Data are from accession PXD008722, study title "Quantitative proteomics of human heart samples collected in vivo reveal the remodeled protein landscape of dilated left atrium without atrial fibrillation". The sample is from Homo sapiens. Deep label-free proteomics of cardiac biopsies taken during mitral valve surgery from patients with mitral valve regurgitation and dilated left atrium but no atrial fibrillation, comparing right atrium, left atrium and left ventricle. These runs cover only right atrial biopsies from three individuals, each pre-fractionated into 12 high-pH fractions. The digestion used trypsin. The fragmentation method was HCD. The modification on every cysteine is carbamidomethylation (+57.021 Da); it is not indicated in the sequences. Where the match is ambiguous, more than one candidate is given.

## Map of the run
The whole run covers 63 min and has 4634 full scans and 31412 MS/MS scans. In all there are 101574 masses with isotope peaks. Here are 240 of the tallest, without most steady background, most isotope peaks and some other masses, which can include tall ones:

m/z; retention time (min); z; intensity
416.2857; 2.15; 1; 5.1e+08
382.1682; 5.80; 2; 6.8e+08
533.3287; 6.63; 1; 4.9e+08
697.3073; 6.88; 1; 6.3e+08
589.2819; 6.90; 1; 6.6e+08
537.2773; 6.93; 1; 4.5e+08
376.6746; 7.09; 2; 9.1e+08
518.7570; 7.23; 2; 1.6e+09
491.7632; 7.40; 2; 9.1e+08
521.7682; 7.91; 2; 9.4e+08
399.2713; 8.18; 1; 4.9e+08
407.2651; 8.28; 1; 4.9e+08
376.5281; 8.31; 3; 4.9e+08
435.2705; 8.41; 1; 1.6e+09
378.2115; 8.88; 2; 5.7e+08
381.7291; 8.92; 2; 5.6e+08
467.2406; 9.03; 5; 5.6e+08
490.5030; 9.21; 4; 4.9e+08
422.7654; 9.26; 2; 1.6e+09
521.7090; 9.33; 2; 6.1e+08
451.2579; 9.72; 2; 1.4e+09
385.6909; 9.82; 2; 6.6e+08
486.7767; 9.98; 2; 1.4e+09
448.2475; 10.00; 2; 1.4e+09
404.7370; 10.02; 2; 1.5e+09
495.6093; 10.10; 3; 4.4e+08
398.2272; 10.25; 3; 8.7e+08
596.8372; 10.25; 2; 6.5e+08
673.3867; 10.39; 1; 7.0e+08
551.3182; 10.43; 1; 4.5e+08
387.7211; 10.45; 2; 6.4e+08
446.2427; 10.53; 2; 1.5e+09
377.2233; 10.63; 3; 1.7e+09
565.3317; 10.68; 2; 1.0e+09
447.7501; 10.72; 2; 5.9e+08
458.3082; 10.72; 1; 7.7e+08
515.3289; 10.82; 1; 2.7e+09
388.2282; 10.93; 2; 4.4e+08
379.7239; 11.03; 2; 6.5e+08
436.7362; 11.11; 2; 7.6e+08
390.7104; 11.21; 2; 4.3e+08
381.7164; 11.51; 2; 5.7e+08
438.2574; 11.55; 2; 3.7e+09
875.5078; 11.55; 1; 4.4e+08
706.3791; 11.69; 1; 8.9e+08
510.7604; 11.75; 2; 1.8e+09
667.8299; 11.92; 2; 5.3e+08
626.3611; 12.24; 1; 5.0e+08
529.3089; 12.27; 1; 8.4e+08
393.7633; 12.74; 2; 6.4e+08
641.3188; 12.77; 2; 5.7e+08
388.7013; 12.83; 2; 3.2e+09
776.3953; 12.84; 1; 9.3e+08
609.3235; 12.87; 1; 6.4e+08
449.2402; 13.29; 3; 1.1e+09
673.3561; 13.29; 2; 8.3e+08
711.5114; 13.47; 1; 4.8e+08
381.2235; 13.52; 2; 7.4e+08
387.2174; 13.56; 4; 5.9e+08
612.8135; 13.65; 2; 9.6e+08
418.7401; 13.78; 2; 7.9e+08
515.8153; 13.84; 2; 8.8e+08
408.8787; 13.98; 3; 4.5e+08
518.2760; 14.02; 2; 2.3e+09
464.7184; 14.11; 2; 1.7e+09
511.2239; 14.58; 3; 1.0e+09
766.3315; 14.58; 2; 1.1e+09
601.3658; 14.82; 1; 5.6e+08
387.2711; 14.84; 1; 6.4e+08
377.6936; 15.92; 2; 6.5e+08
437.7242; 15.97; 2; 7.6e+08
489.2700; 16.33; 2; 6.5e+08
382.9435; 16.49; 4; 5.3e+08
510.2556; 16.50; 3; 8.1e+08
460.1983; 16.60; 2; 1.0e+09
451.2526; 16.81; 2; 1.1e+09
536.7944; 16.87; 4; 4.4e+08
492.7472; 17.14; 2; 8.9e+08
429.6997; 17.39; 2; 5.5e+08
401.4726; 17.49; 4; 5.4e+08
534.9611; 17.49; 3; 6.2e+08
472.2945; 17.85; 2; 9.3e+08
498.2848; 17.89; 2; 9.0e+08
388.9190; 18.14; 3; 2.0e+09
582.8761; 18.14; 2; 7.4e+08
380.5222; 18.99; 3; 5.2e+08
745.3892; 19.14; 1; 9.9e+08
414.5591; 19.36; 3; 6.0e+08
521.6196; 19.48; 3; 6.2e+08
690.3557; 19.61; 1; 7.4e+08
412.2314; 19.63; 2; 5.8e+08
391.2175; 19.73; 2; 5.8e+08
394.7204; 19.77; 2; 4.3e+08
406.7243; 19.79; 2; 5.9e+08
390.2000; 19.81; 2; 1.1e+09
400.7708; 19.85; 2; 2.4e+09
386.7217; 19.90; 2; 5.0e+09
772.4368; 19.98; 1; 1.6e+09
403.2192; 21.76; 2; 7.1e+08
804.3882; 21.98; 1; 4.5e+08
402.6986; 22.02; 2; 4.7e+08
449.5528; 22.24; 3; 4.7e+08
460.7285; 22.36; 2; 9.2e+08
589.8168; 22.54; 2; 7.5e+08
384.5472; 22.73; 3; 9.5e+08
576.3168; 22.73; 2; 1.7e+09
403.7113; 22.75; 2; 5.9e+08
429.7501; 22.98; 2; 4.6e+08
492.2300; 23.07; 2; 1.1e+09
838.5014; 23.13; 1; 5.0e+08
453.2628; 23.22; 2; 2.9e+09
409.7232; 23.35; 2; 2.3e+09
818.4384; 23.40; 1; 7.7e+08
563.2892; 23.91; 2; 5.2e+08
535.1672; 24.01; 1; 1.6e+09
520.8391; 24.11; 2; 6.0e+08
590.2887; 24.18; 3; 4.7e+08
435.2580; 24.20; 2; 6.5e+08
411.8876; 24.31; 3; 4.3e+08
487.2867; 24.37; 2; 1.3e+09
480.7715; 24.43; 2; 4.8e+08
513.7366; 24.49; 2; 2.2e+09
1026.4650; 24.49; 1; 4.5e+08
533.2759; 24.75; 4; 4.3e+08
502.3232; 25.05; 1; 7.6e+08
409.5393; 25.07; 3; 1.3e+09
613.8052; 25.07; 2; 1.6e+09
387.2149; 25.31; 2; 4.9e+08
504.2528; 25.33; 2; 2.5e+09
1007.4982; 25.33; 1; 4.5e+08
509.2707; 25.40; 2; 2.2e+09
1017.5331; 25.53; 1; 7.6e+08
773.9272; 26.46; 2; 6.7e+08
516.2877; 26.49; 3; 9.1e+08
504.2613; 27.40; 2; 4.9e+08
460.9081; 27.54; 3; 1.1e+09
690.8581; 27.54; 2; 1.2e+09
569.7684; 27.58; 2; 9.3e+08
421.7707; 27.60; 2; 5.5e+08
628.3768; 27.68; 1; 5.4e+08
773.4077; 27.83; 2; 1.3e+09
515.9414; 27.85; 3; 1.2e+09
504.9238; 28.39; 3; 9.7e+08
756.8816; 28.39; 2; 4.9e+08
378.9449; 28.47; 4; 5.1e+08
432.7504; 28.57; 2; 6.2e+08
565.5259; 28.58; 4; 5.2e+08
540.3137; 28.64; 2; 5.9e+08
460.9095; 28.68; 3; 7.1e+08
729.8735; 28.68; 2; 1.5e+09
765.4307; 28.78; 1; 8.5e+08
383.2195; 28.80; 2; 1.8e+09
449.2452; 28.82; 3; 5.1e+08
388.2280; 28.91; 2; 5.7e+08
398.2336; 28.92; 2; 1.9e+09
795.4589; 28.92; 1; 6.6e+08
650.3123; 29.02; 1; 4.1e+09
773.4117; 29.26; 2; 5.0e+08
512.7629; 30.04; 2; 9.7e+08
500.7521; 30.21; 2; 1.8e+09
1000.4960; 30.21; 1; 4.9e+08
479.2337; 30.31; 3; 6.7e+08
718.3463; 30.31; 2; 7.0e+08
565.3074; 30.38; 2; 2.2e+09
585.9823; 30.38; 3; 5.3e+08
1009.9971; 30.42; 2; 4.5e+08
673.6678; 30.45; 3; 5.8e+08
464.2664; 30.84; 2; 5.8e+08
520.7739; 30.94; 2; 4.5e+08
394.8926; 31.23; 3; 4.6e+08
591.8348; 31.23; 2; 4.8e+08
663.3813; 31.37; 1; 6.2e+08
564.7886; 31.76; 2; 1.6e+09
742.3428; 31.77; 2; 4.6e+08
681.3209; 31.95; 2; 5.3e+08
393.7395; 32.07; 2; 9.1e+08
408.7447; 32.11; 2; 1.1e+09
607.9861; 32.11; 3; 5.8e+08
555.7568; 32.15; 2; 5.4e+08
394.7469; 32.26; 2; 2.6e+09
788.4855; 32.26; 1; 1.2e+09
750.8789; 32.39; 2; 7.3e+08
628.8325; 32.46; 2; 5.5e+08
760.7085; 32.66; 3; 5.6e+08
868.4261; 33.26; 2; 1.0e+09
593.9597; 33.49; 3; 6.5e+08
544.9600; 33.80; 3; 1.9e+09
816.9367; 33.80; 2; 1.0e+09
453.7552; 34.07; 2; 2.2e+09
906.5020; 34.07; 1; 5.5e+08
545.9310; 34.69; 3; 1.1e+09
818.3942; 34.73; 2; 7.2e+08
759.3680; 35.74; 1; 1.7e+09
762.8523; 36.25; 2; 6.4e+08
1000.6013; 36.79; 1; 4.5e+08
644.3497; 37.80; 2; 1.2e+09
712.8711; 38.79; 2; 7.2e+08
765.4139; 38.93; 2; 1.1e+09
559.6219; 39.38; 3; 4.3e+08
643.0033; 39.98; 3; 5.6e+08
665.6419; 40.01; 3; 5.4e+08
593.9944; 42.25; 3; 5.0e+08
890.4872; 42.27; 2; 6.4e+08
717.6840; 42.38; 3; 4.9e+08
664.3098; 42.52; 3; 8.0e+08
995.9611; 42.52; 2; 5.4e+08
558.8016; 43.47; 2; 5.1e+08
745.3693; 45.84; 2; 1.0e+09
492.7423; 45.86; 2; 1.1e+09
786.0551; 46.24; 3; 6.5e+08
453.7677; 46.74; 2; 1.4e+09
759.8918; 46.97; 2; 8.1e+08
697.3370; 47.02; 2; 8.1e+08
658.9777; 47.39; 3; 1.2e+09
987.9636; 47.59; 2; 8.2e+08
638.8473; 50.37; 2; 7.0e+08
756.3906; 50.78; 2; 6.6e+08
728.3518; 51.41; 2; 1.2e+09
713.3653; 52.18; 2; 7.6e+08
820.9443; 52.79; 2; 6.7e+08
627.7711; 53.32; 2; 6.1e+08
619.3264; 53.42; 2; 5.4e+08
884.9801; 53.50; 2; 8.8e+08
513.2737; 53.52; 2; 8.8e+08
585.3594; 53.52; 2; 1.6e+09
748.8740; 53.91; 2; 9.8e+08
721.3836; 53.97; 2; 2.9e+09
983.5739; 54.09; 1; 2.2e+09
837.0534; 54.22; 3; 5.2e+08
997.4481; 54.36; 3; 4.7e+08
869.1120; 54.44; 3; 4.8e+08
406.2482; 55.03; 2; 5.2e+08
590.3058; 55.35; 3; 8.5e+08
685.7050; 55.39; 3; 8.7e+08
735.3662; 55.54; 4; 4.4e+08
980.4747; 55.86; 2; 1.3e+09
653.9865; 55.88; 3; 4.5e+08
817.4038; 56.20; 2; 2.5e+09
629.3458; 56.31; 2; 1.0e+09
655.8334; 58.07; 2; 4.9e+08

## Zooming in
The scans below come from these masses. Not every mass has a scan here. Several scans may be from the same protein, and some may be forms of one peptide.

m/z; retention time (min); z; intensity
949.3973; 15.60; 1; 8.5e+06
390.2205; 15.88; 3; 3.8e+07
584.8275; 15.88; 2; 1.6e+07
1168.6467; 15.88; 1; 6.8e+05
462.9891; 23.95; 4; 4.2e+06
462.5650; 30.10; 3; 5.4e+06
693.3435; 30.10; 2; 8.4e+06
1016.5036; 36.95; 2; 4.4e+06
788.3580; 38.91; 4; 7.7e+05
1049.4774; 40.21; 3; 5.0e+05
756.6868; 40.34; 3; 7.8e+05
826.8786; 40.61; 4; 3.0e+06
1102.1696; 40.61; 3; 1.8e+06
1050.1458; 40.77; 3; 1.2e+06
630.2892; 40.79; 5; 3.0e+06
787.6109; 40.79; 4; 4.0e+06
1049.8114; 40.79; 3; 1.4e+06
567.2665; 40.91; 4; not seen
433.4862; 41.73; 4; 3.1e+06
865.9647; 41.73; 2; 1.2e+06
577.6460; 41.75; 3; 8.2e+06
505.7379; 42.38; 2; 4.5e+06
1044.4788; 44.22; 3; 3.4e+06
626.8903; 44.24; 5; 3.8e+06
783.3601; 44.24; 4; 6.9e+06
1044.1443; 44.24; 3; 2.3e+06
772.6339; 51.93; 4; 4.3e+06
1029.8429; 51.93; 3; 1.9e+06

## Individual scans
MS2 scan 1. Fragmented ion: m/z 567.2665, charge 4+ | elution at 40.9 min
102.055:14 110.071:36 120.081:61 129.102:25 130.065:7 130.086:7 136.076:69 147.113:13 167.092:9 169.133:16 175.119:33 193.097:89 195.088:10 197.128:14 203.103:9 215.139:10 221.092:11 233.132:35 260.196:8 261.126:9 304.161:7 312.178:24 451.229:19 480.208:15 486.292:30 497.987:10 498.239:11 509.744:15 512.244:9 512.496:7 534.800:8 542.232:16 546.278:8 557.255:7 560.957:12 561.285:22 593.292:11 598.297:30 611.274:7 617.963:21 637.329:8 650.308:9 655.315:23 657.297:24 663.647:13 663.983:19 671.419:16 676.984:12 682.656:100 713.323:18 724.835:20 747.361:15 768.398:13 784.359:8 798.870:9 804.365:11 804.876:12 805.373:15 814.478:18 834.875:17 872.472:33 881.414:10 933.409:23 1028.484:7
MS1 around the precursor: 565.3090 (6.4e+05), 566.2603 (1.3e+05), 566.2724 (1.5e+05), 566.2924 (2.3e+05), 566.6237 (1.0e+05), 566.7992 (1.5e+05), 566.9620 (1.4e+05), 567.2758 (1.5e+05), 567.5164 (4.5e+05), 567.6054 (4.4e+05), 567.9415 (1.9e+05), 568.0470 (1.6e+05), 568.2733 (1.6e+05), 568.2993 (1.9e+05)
Suggested sequence: GYGHSRPPDRDFPADFFER, probability 0.99
Source protein: Serine hydrolase BPHL (BPHL, Q86WA6)
Annotated peaks:
102.06 imm E
110.07 imm H
120.08 imm F
136.08 imm Y
167.09 GH-CO internal
175.12 y1
193.10 a2
195.09 GH internal
221.09 b2
304.16 y2
451.23 y3
497.99 y16^4
498.24 y16^4 iso1
512.24 y17^4
512.50 y17^4 iso1
598.30 y4
611.27 b11-NH3^2
617.96 y15^3
650.31 y10^2
663.65 y16^3
663.98 y16^3 iso1
682.66 y17^3
713.32 y5
784.36 y6
804.88 y13^2
805.37 y13^2 iso1
834.88 b15^2
881.41 y7
1028.48 y8

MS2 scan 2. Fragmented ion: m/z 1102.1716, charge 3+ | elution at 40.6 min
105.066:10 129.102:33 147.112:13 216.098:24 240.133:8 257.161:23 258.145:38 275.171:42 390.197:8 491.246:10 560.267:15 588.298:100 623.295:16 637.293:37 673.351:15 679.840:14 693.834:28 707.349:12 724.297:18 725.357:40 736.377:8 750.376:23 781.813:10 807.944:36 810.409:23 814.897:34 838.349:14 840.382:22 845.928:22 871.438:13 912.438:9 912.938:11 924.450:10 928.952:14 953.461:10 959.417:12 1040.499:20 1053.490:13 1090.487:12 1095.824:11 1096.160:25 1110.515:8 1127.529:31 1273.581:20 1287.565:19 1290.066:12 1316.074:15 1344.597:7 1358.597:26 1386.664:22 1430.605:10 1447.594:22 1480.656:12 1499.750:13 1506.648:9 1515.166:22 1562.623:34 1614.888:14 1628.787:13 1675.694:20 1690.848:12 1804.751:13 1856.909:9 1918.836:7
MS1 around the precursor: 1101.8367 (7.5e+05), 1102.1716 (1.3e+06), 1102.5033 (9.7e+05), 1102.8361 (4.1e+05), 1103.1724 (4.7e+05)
Suggested sequence: SQKTDLHNEGYILELDCCSSLDHPTDQK picked at isotope +1, probability 0.99
Source protein: Raftlin (RFTN1, Q14699)
Annotated peaks:
129.10 y1-H2O
147.11 y1
216.10 b2
257.16 y2-H2O
258.15 y2-NH3
275.17 y2
390.20 y3
491.25 y4
560.27 b5
588.30 y5
637.29 b11^2
673.35 b6
693.83 b12^2
707.35 y6-H2O
724.30 y12^2
725.36 y6
750.38 b13^2
781.81 y13^2
810.41 b7
814.90 b14^2
838.35 y14^2
840.38 y7
871.44 b15^2
924.45 b8
928.95 b16^2
953.46 y8
959.42 y16^2
1040.50 y9
1053.49 b9
1095.82 precursor-H2O^3
1096.16 precursor-NH3^3
1110.52 b10
1127.53 y10
1273.58 b11
1287.57 y11
1290.07 b22^2
1316.07 y22^2
1358.60 b23^2
1386.66 b12
1447.59 y12
1480.66 y25^2
1499.75 b13
1506.65 b26-NH3^2
1515.17 b26^2
1562.62 y13
1628.79 b14
1675.69 y14
1804.75 y15
1856.91 b16

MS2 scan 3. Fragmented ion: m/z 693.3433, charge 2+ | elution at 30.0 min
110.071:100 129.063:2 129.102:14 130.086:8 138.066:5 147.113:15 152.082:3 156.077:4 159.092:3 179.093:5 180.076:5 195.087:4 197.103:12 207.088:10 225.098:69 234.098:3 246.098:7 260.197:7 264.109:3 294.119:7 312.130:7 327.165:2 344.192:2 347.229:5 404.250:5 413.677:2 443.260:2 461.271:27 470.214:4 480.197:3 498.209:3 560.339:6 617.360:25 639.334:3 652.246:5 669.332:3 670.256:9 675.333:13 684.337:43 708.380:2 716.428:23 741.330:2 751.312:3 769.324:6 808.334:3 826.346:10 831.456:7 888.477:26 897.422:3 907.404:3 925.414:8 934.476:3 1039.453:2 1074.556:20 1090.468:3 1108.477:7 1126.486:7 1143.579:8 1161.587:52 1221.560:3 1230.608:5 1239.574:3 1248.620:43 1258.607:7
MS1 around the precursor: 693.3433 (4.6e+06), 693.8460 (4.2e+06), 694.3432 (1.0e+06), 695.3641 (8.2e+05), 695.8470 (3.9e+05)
Suggested sequence: HSSWGDVGVGGSLK, probability 0.99
Source protein: Starch-binding domain-containing protein 1 (STBD1, O95210)
Annotated peaks:
110.07 imm H
129.10 y1-H2O
130.09 y1-NH3
147.11 y1
159.09 imm W
197.10 a2
207.09 b2-H2O
225.10 b2
260.20 y2
294.12 b3-H2O
312.13 b3
347.23 y3
404.25 y4
413.68 b8^2
443.26 y5-H2O
461.27 y5
470.21 a4
480.20 b4-H2O
498.21 b4
560.34 y6
617.36 y7
652.25 b6-H2O
670.26 b6
684.34 precursor-H2O^2
716.43 y8
741.33 a7
751.31 b7-H2O
769.32 b7
808.33 b8-H2O
826.35 b8
831.46 y9
888.48 y10
897.42 a9
907.40 b9-H2O
925.41 b9
1039.45 b11
1074.56 y11
1108.48 b12-H2O
1126.49 b12
1143.58 y12-H2O
1161.59 y12
1221.56 b13-H2O
1230.61 y13-H2O
1239.57 b13
1248.62 y13

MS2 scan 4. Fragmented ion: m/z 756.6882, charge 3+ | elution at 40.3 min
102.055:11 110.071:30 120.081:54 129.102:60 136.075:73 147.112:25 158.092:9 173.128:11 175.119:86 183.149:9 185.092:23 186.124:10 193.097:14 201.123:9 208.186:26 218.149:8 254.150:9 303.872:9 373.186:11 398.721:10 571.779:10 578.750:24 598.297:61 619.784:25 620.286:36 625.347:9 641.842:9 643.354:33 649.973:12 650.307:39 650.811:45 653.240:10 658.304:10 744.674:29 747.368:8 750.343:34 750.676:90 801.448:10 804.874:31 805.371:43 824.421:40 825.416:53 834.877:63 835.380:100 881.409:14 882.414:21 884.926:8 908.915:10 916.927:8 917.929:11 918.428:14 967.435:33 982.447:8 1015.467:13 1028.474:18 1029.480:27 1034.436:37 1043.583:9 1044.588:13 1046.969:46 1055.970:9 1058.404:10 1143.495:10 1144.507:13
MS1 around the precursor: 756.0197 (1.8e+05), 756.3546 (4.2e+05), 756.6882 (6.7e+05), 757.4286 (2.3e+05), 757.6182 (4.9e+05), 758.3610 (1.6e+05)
Suggested sequence: GYGHSRPPDRDFPADFFER picked at isotope +2, probability 0.90
Source protein: Serine hydrolase BPHL (BPHL, Q86WA6)
Annotated peaks:
102.06 imm E
110.07 imm H
120.08 imm F
136.08 imm Y
158.09 y1-NH3
175.12 y1
193.10 a2
598.30 y4
619.78 b11^2
620.29 b11^2 iso1
650.31 y10^2
650.81 y10^2 iso1
658.30 b6
750.34 precursor-NH3^3
750.68 precursor-NH3^3 iso1
804.87 y13^2
805.37 y13^2 iso1
834.88 b15^2
835.38 b8-NH3
881.41 y7
882.41 y7 iso1
917.93 y15-NH3^2
918.43 y15-NH3^2 iso1
967.44 b9
1028.47 y8
1029.48 y8 iso1

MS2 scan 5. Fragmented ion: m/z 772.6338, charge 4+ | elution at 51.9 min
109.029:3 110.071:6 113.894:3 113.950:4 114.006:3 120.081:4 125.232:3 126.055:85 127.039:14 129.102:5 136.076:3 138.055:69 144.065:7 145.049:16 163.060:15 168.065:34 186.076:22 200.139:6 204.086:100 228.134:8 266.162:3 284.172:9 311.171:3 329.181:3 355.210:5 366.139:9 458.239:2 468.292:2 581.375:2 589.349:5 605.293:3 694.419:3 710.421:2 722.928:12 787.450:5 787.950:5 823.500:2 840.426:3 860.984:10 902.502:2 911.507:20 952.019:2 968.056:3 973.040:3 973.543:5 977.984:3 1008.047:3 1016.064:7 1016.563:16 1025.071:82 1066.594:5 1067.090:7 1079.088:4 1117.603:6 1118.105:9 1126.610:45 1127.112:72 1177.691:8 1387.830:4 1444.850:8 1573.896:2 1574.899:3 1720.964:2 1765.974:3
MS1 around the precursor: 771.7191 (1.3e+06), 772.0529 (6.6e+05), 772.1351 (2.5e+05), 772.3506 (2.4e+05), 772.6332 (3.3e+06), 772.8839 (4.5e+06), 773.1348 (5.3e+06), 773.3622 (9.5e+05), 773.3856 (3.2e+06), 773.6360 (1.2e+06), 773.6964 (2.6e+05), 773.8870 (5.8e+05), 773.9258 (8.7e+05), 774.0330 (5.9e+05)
Suggested sequence: NLTFEGPLPEKIELLAHK with an N-glycan of about 1038 Da, composition not settled, probability 0.90
Source protein: Sialate O-acetylesterase (SIAE, Q9HAT2)
Annotated peaks:
110.07 imm H
120.08 imm F
129.10 y1-H2O
138.06 oxonium HexNAc fragment
144.07 oxonium HexNAc fragment
168.07 oxonium HexNAc-2H2O
186.08 oxonium HexNAc-H2O
200.14 a2
204.09 oxonium HexNAc
228.13 b2
266.16 y2-H2O
284.17 y2
311.17 b3-H2O
329.18 b3
355.21 y3
366.14 oxonium HexHexNAc
458.24 b4-H2O
468.29 y4
581.38 y5
589.35 y10^2
605.29 b5
694.42 y12^2
710.42 y6
722.93 y13^2
787.45 y14^2
787.95 y14^2 iso1
823.50 y7
860.98 y15^2
902.50 y16-H2O^2
911.51 y16^2
952.02 b17^2
968.06 y17^2
1025.07 Y0^2
1126.61 Y1^2
1127.11 Y1^2 iso1
1177.69 y10
1387.83 y12
1444.85 y13
1573.90 y14
1574.90 y14 iso1
1720.96 y15
1765.97 b16

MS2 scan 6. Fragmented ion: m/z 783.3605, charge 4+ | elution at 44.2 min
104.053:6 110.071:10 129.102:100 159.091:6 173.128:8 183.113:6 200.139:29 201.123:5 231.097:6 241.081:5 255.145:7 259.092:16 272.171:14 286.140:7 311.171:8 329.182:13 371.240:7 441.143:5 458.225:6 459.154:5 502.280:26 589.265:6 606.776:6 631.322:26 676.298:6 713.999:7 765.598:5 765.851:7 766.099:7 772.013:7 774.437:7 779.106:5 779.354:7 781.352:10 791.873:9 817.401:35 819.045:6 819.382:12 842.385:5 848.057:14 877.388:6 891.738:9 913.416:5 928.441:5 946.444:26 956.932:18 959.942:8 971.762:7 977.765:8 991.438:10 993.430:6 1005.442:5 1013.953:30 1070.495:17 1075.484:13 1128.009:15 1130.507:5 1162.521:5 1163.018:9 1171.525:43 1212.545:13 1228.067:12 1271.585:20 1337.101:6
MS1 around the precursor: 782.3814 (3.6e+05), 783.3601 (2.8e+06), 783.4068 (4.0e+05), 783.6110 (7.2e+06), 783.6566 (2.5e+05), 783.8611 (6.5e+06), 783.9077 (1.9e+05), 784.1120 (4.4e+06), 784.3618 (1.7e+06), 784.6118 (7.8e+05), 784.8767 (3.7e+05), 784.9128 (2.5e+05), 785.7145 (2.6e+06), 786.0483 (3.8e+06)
Suggested sequence: AKEEMSLSDLNSQDRVDHEEWEMVPR, probability 0.99
Source protein: Starch-binding domain-containing protein 1 (STBD1, O95210)
Annotated peaks:
104.05 imm M
110.07 imm H
159.09 imm W
173.13 SL-CO internal
183.11 b2-NH3
200.14 b2
201.12 SL internal
231.10 EE-CO internal
241.08 EE-H2O internal
255.15 y2-NH3
259.09 EE internal
272.17 y2
311.17 b3-H2O
329.18 b3
371.24 y3
458.23 b4
502.28 y4
589.27 b5
606.78 y9^2
631.32 y5
676.30 b6
714.00 y17^3
765.60 y25^4
765.85 y25^4 iso1
766.10 y25^4 iso2
772.01 b20^3
779.11 precursor-NH3^4
779.35 precursor-NH3^4 iso1
781.35 y19^3
791.87 y12^2
817.40 y6
819.05 y20^3
819.38 y20^3 iso1
848.06 y21^3
891.74 y22^3
913.42 y14^2
928.44 y7-H2O
946.44 y7
956.93 y15^2
959.94 b17^2
977.77 y24^3
991.44 b9
1005.44 y16-NH3^2
1013.95 y16^2
1070.50 y17^2
1075.48 y8
1128.01 y18^2
1162.52 y19-H2O^2
1163.02 y19-NH3^2
1171.53 y19^2
1212.55 y9
1228.07 y20^2
1271.59 y21^2
1337.10 y22^2

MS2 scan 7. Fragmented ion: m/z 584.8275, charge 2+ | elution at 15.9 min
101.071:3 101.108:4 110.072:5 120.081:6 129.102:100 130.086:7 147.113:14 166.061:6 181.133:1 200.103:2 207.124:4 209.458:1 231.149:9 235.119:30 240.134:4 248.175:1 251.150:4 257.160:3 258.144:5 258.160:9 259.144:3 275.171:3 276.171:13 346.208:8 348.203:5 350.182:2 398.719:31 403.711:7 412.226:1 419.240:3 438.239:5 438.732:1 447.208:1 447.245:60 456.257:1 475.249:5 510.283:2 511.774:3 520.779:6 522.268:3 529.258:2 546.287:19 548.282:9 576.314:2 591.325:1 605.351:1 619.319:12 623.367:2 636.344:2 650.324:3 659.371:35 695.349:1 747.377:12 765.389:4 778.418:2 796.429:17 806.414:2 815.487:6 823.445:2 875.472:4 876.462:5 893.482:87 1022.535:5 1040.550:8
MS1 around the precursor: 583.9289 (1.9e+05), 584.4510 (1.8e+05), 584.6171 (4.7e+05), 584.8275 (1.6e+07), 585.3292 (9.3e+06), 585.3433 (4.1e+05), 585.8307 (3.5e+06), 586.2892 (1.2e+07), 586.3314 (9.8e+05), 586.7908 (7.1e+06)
Suggested sequence: KFPHLAEAQK, probability 0.99
Source protein: Large ribosomal subunit protein uL29m (MRPL47, Q9HD33)
Annotated peaks:
101.07 imm Q
101.11 a1
110.07 imm H
120.08 imm F
129.10 y1-H2O
130.09 y1-NH3
147.11 y1
200.10 AQ internal
207.12 PH-CO internal
235.12 PH internal
248.18 a2
251.15 HL internal
257.16 y2-H2O
258.14 y2-NH3
258.16 b2-H2O
259.14 b2-NH3
275.17 y2
276.17 b2
346.21 y3
348.20 PHL internal
398.72 y7^2
403.71 b7-NH3^2
412.23 b7^2
419.24 PHLA internal
438.24 y8-H2O^2
447.25 y8^2
475.25 y4
510.28 b4
511.77 b9^2
520.78 y9^2
529.26 y5-NH3
546.29 y5
548.28 PHLAE internal
576.31 precursor-NH3^2
605.35 b5-H2O
619.32 PHLAEA internal
623.37 b5
659.37 y6
778.42 y7-H2O
796.43 y7
806.41 b7-NH3
823.45 b7
875.47 y8-H2O
893.48 y8
1022.54 b9
1040.55 y9

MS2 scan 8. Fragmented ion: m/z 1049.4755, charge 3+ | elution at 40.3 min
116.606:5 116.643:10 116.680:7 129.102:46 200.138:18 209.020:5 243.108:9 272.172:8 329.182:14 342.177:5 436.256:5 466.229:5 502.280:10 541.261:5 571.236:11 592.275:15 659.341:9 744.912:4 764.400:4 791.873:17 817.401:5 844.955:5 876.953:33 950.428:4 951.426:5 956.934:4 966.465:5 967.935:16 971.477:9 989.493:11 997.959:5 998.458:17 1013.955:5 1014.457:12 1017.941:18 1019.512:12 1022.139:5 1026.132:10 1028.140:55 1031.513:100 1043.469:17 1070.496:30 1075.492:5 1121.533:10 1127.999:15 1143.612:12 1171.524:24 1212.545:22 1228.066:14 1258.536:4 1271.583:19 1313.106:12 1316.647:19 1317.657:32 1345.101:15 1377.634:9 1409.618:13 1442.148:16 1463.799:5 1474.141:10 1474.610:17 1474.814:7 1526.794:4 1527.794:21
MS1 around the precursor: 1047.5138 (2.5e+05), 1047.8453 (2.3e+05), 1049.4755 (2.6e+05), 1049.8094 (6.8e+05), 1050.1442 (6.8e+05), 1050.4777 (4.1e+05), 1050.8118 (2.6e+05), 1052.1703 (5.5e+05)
Relative to scan 6, the neutral mass is about 15.99 Da heavier. Recurring here: scan 6's y12^2, y15^2, y16^2, y17^2, y18^2, y19^2, y20^2 and y21^2. Shifted by that mass, divided by the ion's charge: that scan's b17^2 to 967.94, y22^2 to 1345.10.
Suggested sequence: AKEEM(+15.99)SLSDLNSQDRVDHEEWEMVPR, probability 0.99
Source protein: Starch-binding domain-containing protein 1 (STBD1, O95210)
Annotated peaks:
200.14 b2
272.17 y2
329.18 b3
502.28 y4
541.26 b5-CH4SO
791.87 y12^2
817.40 y6
956.93 y15^2
967.94 b17^2
1013.96 y16^2
1028.14 precursor-CH4SO^3
1043.47 precursor-H2O^3
1070.50 y17^2
1075.49 y8
1128.00 y18^2
1171.52 y19^2
1212.55 y9
1228.07 y20^2
1271.58 y21^2
1313.11 y22-CH4SO^2
1345.10 y22^2
1409.62 y23^2
1442.15 y24-CH4SO^2
1474.14 y24^2

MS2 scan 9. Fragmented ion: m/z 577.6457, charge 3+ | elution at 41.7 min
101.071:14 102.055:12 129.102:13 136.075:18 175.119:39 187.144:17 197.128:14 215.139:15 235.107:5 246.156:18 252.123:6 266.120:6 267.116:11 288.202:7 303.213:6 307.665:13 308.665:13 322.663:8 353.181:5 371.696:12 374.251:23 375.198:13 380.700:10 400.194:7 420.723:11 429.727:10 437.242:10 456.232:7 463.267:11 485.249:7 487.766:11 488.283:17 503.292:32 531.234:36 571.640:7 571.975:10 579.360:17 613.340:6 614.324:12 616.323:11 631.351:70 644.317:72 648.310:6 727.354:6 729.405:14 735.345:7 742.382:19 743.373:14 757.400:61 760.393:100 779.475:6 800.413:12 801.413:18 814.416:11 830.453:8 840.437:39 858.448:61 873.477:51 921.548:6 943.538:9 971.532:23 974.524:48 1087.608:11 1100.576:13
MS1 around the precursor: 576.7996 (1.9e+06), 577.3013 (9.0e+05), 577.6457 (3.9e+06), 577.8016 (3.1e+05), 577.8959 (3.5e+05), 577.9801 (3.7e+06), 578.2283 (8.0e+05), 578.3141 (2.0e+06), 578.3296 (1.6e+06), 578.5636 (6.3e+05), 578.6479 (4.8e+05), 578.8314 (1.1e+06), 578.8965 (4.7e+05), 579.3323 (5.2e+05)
Suggested sequence: ERNMLLTLEQEAKR, probability 0.98
Source protein: Large ribosomal subunit protein uL29m (MRPL47, Q9HD33)
Annotated peaks:
101.07 imm Q
102.06 a1
175.12 y1
187.14 LT-CO internal
197.13 LT-H2O internal
215.14 LT internal
266.12 b4^2
303.21 y2
307.67 y5-NH3^2
322.66 b5^2
371.70 y6-H2O^2
374.25 y3
380.70 y6^2
400.19 b3
420.72 b7-H2O^2
429.73 b7^2
437.24 y7^2
487.77 y8^2
503.29 y4
531.23 b4
571.64 precursor-H2O^3
571.98 precursor-H2O^3 iso1
613.34 y5-H2O
614.32 y5-NH3
616.32 a5
631.35 y5
644.32 b5
729.41 a6
742.38 y6-H2O
743.37 y6-NH3
757.40 b6
760.39 y6
830.45 a7
840.44 b7-H2O
858.45 b7
873.48 y7
943.54 a8
971.53 b8
974.52 y8
1087.61 y9
1100.58 b9

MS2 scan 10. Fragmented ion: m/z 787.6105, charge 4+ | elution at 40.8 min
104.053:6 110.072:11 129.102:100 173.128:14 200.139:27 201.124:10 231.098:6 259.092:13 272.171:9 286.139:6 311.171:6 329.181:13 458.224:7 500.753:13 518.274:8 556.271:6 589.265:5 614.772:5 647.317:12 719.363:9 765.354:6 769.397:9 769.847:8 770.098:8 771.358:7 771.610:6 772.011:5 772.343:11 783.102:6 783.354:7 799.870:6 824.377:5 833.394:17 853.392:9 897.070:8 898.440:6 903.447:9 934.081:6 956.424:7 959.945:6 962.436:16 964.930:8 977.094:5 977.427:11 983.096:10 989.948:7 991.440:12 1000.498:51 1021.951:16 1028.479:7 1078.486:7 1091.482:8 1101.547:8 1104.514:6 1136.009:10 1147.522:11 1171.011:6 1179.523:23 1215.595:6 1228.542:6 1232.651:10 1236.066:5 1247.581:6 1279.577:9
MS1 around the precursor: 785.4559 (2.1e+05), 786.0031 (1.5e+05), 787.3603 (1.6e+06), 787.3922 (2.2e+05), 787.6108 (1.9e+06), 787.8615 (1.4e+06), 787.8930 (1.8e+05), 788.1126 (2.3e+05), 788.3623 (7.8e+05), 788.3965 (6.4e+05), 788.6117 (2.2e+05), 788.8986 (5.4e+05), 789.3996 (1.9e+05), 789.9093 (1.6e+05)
Suggested sequence: AKEEMSLSDLNSQDRVDHEEWEM(+15.99)VPR picked at isotope +1, probability 0.98
Source protein: Starch-binding domain-containing protein 1 (STBD1, O95210)
Annotated peaks:
104.05 imm M
110.07 imm H
173.13 SL-CO internal
200.14 b2
201.12 SL internal
231.10 EE-CO internal
259.09 EE internal
272.17 y2
311.17 b3-H2O
329.18 b3
458.22 b4
518.27 y4
589.27 b5
614.77 y9^2
647.32 y5
769.40 y6-CH4SO
771.36 precursor-CH4SO^4
771.61 precursor-CH4SO^4 iso1
772.01 b20^3
772.34 b20^3 iso1
783.10 precursor-NH3^4
783.35 precursor-NH3^4 iso1
799.87 y12^2
824.38 y20^3
833.39 y6
853.39 y21^3
897.07 y22^3
898.44 y7-CH4SO
956.42 y15-NH3^2
959.95 b17^2
962.44 y7
964.93 y15^2
983.10 y24^3
989.95 y16-CH4SO^2
991.44 b9
1021.95 y16^2
1028.48 b18^2
1078.49 y17^2
1091.48 y8
1104.51 b10
1136.01 y18^2
1147.52 y19-CH4SO^2
1171.01 y19-NH3^2
1179.52 y19^2
1228.54 y9
1236.07 y20^2
1247.58 y21-CH4SO^2
1279.58 y21^2

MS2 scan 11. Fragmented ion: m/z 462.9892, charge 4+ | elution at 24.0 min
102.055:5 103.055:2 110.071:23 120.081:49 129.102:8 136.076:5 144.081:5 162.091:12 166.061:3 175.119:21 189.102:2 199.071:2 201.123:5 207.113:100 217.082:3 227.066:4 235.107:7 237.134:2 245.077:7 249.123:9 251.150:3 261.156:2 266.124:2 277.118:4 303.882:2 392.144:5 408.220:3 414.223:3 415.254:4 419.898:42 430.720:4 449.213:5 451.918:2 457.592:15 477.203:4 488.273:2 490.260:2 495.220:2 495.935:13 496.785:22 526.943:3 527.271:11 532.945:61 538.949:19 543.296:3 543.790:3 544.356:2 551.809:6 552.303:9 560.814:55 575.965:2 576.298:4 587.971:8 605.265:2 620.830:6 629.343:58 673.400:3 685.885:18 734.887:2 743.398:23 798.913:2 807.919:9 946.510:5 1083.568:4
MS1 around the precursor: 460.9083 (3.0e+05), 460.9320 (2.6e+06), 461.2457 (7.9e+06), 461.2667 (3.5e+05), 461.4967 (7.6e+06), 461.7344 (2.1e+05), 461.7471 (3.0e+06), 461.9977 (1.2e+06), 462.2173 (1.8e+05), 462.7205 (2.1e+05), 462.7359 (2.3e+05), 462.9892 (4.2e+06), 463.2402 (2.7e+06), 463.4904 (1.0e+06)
Suggested sequence: SFEDIHQYREQIKR, probability 0.99
Source protein: GTPase HRas (HRAS, P01112)
Annotated peaks:
102.06 imm E
110.07 imm H
120.08 imm F
136.08 imm Y
175.12 y1
207.11 a2
217.08 ED-CO internal
227.07 ED-H2O internal
235.11 b2
245.08 ED internal
249.12 FE-CO internal
251.15 IH internal
266.12 HQ internal
277.12 FE internal
392.14 FED internal
415.25 y6^2
419.90 y9^3
449.21 YRE internal
457.59 y10^3
488.27 y7-NH3^2
495.22 EDIH internal
495.94 y11^3
496.79 y7^2
538.95 y12^3
544.36 y4
551.81 y8-H2O^2
552.30 y8-NH3^2
560.81 y8^2
587.97 y13^3
620.83 y9-NH3^2
629.34 y9^2
673.40 y5
685.89 y10^2
734.89 y11-NH3^2
743.40 y11^2
798.91 y12-H2O^2
807.92 y12^2

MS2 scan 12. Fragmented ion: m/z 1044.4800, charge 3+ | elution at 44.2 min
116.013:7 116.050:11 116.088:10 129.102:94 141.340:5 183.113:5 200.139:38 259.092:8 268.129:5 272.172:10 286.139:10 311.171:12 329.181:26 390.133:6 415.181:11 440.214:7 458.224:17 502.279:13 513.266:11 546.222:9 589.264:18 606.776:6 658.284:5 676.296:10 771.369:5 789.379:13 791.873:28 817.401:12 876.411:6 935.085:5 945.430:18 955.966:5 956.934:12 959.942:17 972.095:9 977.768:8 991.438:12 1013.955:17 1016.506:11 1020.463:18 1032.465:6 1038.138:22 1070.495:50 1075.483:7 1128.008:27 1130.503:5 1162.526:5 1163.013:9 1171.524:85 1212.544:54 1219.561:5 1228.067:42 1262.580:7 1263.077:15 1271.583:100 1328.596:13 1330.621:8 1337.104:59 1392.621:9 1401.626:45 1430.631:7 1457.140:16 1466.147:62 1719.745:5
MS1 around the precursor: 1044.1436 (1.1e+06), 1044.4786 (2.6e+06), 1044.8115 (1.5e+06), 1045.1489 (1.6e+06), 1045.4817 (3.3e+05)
Suggested sequence: AKEEMSLSDLNSQDRVDHEEWEMVPR picked at isotope +1, probability 0.99
Source protein: Starch-binding domain-containing protein 1 (STBD1, O95210)
Annotated peaks:
183.11 b2-NH3
200.14 b2
259.09 EE internal
272.17 y2
311.17 b3-H2O
329.18 b3
390.13 EEM internal
440.21 b4-H2O
458.22 b4
502.28 y4
589.26 b5
606.78 y9^2
658.28 b6-H2O
676.30 b6
771.37 b7-H2O
789.38 b7
791.87 y12^2
817.40 y6
876.41 b8
956.93 y15^2
959.94 b17^2
977.77 y24^3
991.44 b9
1013.96 y16^2
1020.46 y25^3
1038.14 precursor-H2O^3
1070.50 y17^2
1075.48 y8
1128.01 y18^2
1162.53 y19-H2O^2
1163.01 y19-NH3^2
1171.52 y19^2
1212.54 y9
1219.56 y20-NH3^2
1228.07 y20^2
1262.58 y21-H2O^2
1263.08 y21-NH3^2
1271.58 y21^2
1328.60 y22-NH3^2
1337.10 y22^2
1392.62 y23-H2O^2
1401.63 y23^2
1457.14 y24-H2O^2
1466.15 y24^2

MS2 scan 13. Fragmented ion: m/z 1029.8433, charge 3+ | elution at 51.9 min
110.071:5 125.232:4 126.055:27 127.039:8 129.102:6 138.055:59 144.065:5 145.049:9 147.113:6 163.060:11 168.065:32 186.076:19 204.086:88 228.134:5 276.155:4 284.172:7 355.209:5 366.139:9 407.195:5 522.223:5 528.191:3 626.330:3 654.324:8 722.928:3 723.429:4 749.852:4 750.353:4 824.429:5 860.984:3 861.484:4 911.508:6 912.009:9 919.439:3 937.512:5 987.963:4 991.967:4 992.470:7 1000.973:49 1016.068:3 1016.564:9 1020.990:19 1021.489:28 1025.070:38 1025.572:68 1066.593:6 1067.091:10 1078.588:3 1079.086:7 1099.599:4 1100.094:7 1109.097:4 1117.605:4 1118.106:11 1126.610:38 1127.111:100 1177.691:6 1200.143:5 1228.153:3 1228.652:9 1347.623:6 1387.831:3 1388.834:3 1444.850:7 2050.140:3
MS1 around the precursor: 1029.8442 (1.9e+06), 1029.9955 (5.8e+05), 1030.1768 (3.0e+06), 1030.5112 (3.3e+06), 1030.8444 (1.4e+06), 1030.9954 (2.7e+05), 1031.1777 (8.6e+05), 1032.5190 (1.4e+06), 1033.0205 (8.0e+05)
Suggested sequence: N(+1038.38)LTFEGPLPEKIELLAHK, probability 0.90
Source protein: Sialate O-acetylesterase (SIAE, Q9HAT2)
Annotated peaks:
110.07 imm H
129.10 y1-H2O
138.06 oxonium HexNAc fragment
144.07 oxonium HexNAc fragment
147.11 y1
168.07 oxonium HexNAc-2H2O
186.08 oxonium HexNAc-H2O
204.09 oxonium HexNAc
228.13 b2
284.17 y2
355.21 y3
366.14 oxonium HexHexNAc
528.19 oxonium Hex2HexNAc
722.93 y13^2
723.43 y13^2 iso1
860.98 y15^2
861.48 y15^2 iso1
911.51 y16^2
912.01 y16^2 iso1
1025.07 Y0^2
1025.57 Y0^2 iso1
1126.61 Y1^2
1127.11 Y1^2 iso1
1177.69 y10
1228.15 Y2^2
1387.83 y12
1388.83 y12 iso1
1444.85 y13

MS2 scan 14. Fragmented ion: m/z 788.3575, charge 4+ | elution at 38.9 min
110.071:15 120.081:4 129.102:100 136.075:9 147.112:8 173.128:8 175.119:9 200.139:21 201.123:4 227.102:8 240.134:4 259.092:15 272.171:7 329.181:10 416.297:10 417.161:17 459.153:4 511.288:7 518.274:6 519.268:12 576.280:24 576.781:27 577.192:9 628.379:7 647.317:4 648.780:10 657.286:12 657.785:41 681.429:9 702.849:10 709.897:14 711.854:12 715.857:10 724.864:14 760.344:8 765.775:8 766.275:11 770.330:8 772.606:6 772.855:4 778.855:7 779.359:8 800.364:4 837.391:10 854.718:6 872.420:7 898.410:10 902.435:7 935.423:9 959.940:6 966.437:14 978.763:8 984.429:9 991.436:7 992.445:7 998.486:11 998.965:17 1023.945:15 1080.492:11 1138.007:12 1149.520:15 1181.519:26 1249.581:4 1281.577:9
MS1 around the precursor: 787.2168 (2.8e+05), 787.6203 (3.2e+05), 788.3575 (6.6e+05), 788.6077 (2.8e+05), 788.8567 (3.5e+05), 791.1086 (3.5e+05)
Compared with scan 8, this peptide measures about 4.00 Da heavier. The peaks in common include that scan's b2, b3 and y2.
Suggested sequence: AKEEMSLSDLNSQDRVDHEEW(+3.99)EM(+15.99)VPR, probability 0.90
Source protein: Starch-binding domain-containing protein 1 (STBD1, O95210)
Annotated peaks:
110.07 imm H
175.12 y1
200.14 b2
272.17 y2
329.18 b3
518.27 y4
647.32 y5
837.39 y6
854.72 y21^3
898.41 y22^3
902.44 b16^2
959.94 b17^2
966.44 y7
984.43 y24^3
991.44 b9
992.45 b9 iso1
1023.95 y16^2
1080.49 y17^2
1138.01 y18^2
1149.52 y19-CH4SO^2
1181.52 y19^2
1249.58 y21-CH4SO^2
1281.58 y21^2

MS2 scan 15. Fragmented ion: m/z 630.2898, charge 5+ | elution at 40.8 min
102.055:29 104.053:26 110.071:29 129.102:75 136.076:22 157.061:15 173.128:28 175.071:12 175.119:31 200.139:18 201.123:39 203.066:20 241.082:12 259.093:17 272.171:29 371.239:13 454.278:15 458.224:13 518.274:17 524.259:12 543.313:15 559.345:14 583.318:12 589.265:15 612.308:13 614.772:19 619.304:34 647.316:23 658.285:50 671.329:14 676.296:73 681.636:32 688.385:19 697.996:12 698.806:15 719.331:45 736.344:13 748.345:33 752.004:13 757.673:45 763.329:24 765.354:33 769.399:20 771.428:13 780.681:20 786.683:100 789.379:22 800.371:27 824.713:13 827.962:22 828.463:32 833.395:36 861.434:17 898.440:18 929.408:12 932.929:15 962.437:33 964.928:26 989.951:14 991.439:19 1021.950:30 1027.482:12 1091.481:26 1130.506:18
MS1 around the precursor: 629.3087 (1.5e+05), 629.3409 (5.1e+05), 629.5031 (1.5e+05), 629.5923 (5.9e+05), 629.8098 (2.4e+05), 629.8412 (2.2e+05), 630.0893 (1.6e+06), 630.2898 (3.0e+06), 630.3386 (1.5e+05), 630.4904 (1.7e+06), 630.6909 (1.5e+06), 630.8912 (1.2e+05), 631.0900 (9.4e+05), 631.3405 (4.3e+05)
Suggested sequence: AKEEMSLSDLNSQDRVDHEEWEM(+15.99)VPR picked at isotope +1, probability 0.99
Source protein: Starch-binding domain-containing protein 1 (STBD1, O95210)
Annotated peaks:
102.06 imm E
104.05 imm M
110.07 imm H
173.13 SL-CO internal
175.07 SD-CO internal
175.12 y1
200.14 b2
201.12 SL internal
203.07 SD internal
241.08 EE-H2O internal
259.09 EE internal
272.17 y2
371.24 y3
454.28 y4-CH4SO
458.22 b4
518.27 y4
583.32 y5-CH4SO
589.27 b5
614.77 y9^2
647.32 y5
658.29 b6-H2O
676.30 b6
681.64 y16^3
719.33 y17^3
757.67 y18^3
769.40 y6-CH4SO
786.68 y19^3
789.38 b7
833.40 y6
898.44 y7-CH4SO
932.93 y15-CH4SO^2
962.44 y7
964.93 y15^2
989.95 y16-CH4SO^2
991.44 b9
1021.95 y16^2
1027.48 y8-CH4SO
1091.48 y8

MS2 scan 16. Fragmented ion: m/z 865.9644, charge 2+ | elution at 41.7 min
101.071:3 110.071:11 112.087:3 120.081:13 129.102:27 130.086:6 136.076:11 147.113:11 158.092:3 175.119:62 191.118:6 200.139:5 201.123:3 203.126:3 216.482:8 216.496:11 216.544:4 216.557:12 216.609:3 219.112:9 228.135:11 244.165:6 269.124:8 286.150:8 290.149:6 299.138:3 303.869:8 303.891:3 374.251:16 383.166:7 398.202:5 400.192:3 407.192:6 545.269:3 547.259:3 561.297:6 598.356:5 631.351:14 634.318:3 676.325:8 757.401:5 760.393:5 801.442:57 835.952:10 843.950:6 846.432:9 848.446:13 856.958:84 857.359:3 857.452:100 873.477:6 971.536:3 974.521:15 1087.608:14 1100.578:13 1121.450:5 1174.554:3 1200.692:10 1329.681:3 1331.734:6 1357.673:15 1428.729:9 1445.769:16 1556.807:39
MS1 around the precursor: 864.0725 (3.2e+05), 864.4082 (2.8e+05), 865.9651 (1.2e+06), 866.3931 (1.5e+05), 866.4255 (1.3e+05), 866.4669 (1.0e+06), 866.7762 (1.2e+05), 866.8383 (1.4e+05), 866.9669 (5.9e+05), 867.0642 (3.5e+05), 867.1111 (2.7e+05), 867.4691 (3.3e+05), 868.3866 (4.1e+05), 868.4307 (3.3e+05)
The same neutral mass as scan 9, at another charge and at about the same time. Shared peaks include that scan's b9, y1, y3, y5, y6, y7, y8 and y9.
Suggested sequence: ERNMLLTLEQEAKR, probability 0.99
Source protein: Large ribosomal subunit protein uL29m (MRPL47, Q9HD33)
Annotated peaks:
101.07 imm Q
112.09 imm R-NH3
158.09 y1-NH3
175.12 y1
200.14 AK internal
269.12 b2-NH3
286.15 b2
374.25 y3
383.17 b3-NH3
400.19 b3
631.35 y5
757.40 b6
760.39 y6
801.44 y13^2
856.96 precursor-H2O^2
857.45 precursor-NH3^2
873.48 y7
971.54 b8
974.52 y8
1087.61 y9
1100.58 b9
1200.69 y10
1329.68 a11
1331.73 y11
1357.67 b11
1445.77 y12
1556.81 b13

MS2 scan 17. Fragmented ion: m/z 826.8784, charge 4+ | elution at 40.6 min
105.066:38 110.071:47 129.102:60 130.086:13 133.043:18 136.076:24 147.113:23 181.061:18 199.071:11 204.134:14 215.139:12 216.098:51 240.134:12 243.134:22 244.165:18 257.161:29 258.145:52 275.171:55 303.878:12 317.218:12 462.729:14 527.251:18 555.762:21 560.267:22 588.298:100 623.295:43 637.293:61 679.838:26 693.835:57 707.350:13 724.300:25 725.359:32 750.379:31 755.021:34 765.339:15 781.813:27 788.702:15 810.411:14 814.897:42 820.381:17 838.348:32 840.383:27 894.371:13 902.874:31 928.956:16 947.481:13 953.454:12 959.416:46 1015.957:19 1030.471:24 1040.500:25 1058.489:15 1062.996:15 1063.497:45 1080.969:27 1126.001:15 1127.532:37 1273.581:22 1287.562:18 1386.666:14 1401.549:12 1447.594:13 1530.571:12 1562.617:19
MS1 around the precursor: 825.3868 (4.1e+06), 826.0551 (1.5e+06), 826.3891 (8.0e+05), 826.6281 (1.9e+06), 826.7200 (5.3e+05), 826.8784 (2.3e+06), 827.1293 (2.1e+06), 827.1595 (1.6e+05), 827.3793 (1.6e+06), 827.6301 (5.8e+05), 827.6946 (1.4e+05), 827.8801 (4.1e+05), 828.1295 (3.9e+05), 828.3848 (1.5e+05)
Suggested sequence: SQKTDLHNEGYILELDCCSSLDHPTDQK picked at isotope +1, probability 0.99
Source protein: Raftlin (RFTN1, Q14699)
Annotated peaks:
110.07 imm H
129.10 y1-H2O
130.09 y1-NH3
133.04 imm C(cam)
136.08 imm Y
147.11 y1
199.07 b2-NH3
215.14 LE-CO internal
216.10 b2
243.13 LE internal
257.16 y2-H2O
258.15 y2-NH3
275.17 y2
462.73 b8^2
527.25 b9^2
555.76 b10^2
560.27 b5
588.30 y5
637.29 b11^2
693.84 b12^2
707.35 y6-H2O
724.30 y12^2
725.36 y6
750.38 b13^2
781.81 y13^2
810.41 b7
814.90 b14^2
838.35 y14^2
840.38 y7
894.37 y15-NH3^2
902.87 y15^2
928.96 b16^2
959.42 y16^2
1015.96 y17^2
1040.50 y9
1126.00 y19^2
1127.53 y10
1273.58 b11
1287.56 y11
1386.67 b12
1447.59 y12
1562.62 y13

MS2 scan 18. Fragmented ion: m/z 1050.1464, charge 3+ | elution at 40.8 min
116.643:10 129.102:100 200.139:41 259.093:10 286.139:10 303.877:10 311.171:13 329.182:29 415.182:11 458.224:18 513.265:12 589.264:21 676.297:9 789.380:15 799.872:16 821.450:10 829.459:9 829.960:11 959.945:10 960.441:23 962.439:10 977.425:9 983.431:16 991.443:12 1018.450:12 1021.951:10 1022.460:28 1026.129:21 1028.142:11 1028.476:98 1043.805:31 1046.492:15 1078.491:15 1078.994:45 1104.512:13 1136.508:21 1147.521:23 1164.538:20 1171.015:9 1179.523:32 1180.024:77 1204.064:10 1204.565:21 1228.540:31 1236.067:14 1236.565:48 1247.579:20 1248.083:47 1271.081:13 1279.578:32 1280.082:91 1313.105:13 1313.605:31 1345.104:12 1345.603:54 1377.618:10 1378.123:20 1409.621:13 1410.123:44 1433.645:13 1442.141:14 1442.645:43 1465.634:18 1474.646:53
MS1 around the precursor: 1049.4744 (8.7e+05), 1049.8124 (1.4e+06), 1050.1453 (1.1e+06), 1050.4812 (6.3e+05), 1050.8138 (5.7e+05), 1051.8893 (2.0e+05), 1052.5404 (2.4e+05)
Suggested sequence: AKEEMSLSDLNSQDRVDHEEWEM(+15.99)VPR picked at isotope +2, probability 0.85 / AKEEMSLSDLNSQDRVDHEEW(+15.99)EMVPR picked at isotope +2, probability 0.10
Source protein: Starch-binding domain-containing protein 1 (STBD1, O95210)
Annotated peaks (top candidate):
200.14 b2
311.17 b3-H2O
329.18 b3
458.22 b4
589.26 b5
676.30 b6
789.38 b7
799.87 y12^2
959.95 b17^2
960.44 b17^2 iso1
962.44 y7
991.44 b9
1021.95 y16^2
1022.46 y16^2 iso1
1028.14 precursor-CH4SO^3
1028.48 b18^2
1043.81 precursor-NH3^3
1046.49 y17-CH4SO^2
1078.49 y17^2
1078.99 y17^2 iso1
1147.52 y19-CH4SO^2
1164.54 y9-CH4SO
1171.02 y19-NH3^2
1179.52 y19^2
1180.02 y19^2 iso1
1204.06 y20-CH4SO^2
1204.57 y20-CH4SO^2 iso1
1228.54 y9
1236.07 y20^2
1236.57 y20^2 iso1
1247.58 y21-CH4SO^2
1248.08 y21-CH4SO^2 iso1
1279.58 y21^2
1280.08 y21^2 iso1
1313.11 y22-CH4SO^2
1313.61 y22-CH4SO^2 iso1
1345.10 y22^2
1345.60 y22^2 iso1
1377.62 y23-CH4SO^2
1378.12 y23-CH4SO^2 iso1
1409.62 y23^2
1410.12 y23^2 iso1
1433.65 b13
1442.65 y11
1465.63 y24-NH3^2

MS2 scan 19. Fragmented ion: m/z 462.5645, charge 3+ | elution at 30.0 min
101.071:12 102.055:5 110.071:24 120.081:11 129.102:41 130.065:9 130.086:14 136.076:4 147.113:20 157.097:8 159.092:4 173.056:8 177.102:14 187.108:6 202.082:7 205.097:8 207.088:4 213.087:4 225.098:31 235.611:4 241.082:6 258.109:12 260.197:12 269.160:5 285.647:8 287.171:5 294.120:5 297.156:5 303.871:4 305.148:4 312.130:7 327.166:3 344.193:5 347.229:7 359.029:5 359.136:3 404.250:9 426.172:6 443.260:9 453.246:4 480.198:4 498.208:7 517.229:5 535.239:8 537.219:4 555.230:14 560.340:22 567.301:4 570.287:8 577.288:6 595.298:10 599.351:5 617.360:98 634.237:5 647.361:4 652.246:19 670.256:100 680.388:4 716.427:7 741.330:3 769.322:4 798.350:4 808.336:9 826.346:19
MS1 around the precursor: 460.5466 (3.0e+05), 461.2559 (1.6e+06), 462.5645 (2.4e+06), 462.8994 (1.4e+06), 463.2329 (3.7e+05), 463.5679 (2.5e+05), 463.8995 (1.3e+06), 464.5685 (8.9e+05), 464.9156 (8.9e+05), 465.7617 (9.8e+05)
Same neutral mass as scan 3, in a different charge state and at about the same time. Shared peaks include scan 3's b8, y1, y2, y3, y4, y6, y7 and y8.
Suggested sequence: HSSWGDVGVGGSLK, probability 0.99
Source protein: Starch-binding domain-containing protein 1 (STBD1, O95210)
Annotated peaks:
110.07 imm H
129.10 y1-H2O
130.09 y1-NH3
147.11 y1
157.10 VG internal
159.09 imm W
173.06 GD internal
202.08 GGS internal
207.09 b2-H2O
225.10 b2
260.20 y2
294.12 b3-H2O
312.13 b3
347.23 y3
359.14 WGD internal
404.25 y4
443.26 y5-H2O
480.20 b4-H2O
498.21 b4
537.22 b5-H2O
555.23 b5
560.34 y6
599.35 y7-H2O
617.36 y7
652.25 b6-H2O
670.26 b6
716.43 y8
741.33 a7
769.32 b7
798.35 a8
808.34 b8-H2O
826.35 b8

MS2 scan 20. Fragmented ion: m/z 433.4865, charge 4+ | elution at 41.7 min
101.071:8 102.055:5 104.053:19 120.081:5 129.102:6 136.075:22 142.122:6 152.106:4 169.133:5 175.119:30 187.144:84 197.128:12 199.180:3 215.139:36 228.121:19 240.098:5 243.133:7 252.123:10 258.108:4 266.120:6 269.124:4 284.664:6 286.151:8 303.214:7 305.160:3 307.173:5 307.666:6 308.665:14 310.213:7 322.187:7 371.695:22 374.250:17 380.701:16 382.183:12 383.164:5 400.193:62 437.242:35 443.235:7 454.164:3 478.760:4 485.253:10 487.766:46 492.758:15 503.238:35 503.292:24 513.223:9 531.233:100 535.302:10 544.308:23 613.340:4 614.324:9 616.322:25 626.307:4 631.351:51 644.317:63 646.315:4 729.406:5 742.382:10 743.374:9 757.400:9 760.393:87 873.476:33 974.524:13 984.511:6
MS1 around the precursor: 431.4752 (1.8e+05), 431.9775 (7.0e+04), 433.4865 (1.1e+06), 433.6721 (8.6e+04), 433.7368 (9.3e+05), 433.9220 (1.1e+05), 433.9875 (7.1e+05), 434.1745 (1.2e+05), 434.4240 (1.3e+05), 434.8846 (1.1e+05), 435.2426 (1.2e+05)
The same neutral mass as scan 9, in a different charge state and at about the same time. The peaks in common include scan 9's y4, y5, y6, y6^2, y7, y7^2, y8 and y8^2.
Suggested sequence: ERNMLLTLEQEAKR, probability 0.99
Source protein: Large ribosomal subunit protein uL29m (MRPL47, Q9HD33)
Annotated peaks:
101.07 imm Q
102.06 a1
104.05 imm M
175.12 y1
187.14 LT-CO internal
197.13 LT-H2O internal
215.14 LT internal
240.10 EQ-H2O internal
243.13 LE internal
258.11 EQ internal
266.12 b4^2
269.12 b2-NH3
286.15 b2
303.21 y2
307.17 y5-H2O^2
307.67 y5-NH3^2
371.70 y6-H2O^2
374.25 y3
380.70 y6^2
382.18 b3-H2O
383.16 b3-NH3
400.19 b3
437.24 y7^2
478.76 y8-H2O^2
487.77 y8^2
503.24 a4
503.29 y4
513.22 b4-H2O
531.23 b4
535.30 y9-H2O^2
544.31 y9^2
613.34 y5-H2O
614.32 y5-NH3
616.32 a5
626.31 b5-H2O
631.35 y5
644.32 b5
729.41 a6
742.38 y6-H2O
743.37 y6-NH3
757.40 b6
760.39 y6
873.48 y7
974.52 y8

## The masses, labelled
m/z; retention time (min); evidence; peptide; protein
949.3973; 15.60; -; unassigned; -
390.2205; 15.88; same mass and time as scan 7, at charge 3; KFPHLAEAQK; MRPL47
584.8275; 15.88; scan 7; KFPHLAEAQK; MRPL47
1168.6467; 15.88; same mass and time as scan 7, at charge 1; KFPHLAEAQK; MRPL47
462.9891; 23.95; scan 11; SFEDIHQYREQIKR; HRAS
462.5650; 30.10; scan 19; HSSWGDVGVGGSLK; STBD1
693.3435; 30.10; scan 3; HSSWGDVGVGGSLK; STBD1
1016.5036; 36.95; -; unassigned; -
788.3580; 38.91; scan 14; AKEEMSLSDLNSQDRVDHEEW(+3.99)EM(+15.99)VPR; STBD1
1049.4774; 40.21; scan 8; AKEEM(+15.99)SLSDLNSQDRVDHEEWEMVPR; STBD1
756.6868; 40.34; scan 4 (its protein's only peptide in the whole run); GYGHSRPPDRDFPADFFER picked at isotope +2; BPHL (rests on one peptide)
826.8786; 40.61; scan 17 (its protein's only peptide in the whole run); SQKTDLHNEGYILELDCCSSLDHPTDQK picked at isotope +1; RFTN1 (rests on one peptide)
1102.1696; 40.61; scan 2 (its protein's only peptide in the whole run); SQKTDLHNEGYILELDCCSSLDHPTDQK picked at isotope +1; RFTN1 (rests on one peptide)
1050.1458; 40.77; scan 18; AKEEMSLSDLNSQDRVDHEEWEM(+15.99)VPR picked at isotope +2 (site uncertain); STBD1
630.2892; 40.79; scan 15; AKEEMSLSDLNSQDRVDHEEWEM(+15.99)VPR picked at isotope +1; STBD1
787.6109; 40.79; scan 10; AKEEMSLSDLNSQDRVDHEEWEM(+15.99)VPR picked at isotope +1; STBD1
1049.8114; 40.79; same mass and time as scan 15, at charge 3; AKEEMSLSDLNSQDRVDHEEWEM(+15.99)VPR picked at isotope +1; STBD1
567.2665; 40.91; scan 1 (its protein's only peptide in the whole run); GYGHSRPPDRDFPADFFER; BPHL (rests on one peptide)
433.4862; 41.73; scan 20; ERNMLLTLEQEAKR; MRPL47
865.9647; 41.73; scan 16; ERNMLLTLEQEAKR; MRPL47
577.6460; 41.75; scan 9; ERNMLLTLEQEAKR; MRPL47
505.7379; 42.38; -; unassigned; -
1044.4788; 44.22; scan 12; AKEEMSLSDLNSQDRVDHEEWEMVPR picked at isotope +1; STBD1
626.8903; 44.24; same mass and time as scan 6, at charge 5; AKEEMSLSDLNSQDRVDHEEWEMVPR; STBD1
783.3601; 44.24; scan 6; AKEEMSLSDLNSQDRVDHEEWEMVPR; STBD1
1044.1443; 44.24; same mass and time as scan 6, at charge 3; AKEEMSLSDLNSQDRVDHEEWEMVPR; STBD1
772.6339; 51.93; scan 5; NLTFEGPLPEKIELLAHK, glycosylated (about 1038 Da of glycan, composition uncertain); SIAE
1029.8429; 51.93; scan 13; N(+1038.38)LTFEGPLPEKIELLAHK; SIAE

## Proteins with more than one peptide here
- Scans 3, 6, 8, 10, 12, 14, 15, 18 and 19: 2 peptides of Starch-binding domain-containing protein 1 (STBD1, O95210). These scans cover residues 183-222 of its 358 residues.
- Scans 7, 9, 16 and 20: 2 peptides of Large ribosomal subunit protein uL29m (MRPL47, Q9HD33). These scans cover residues 108-121 and 237-246 of its 250 residues.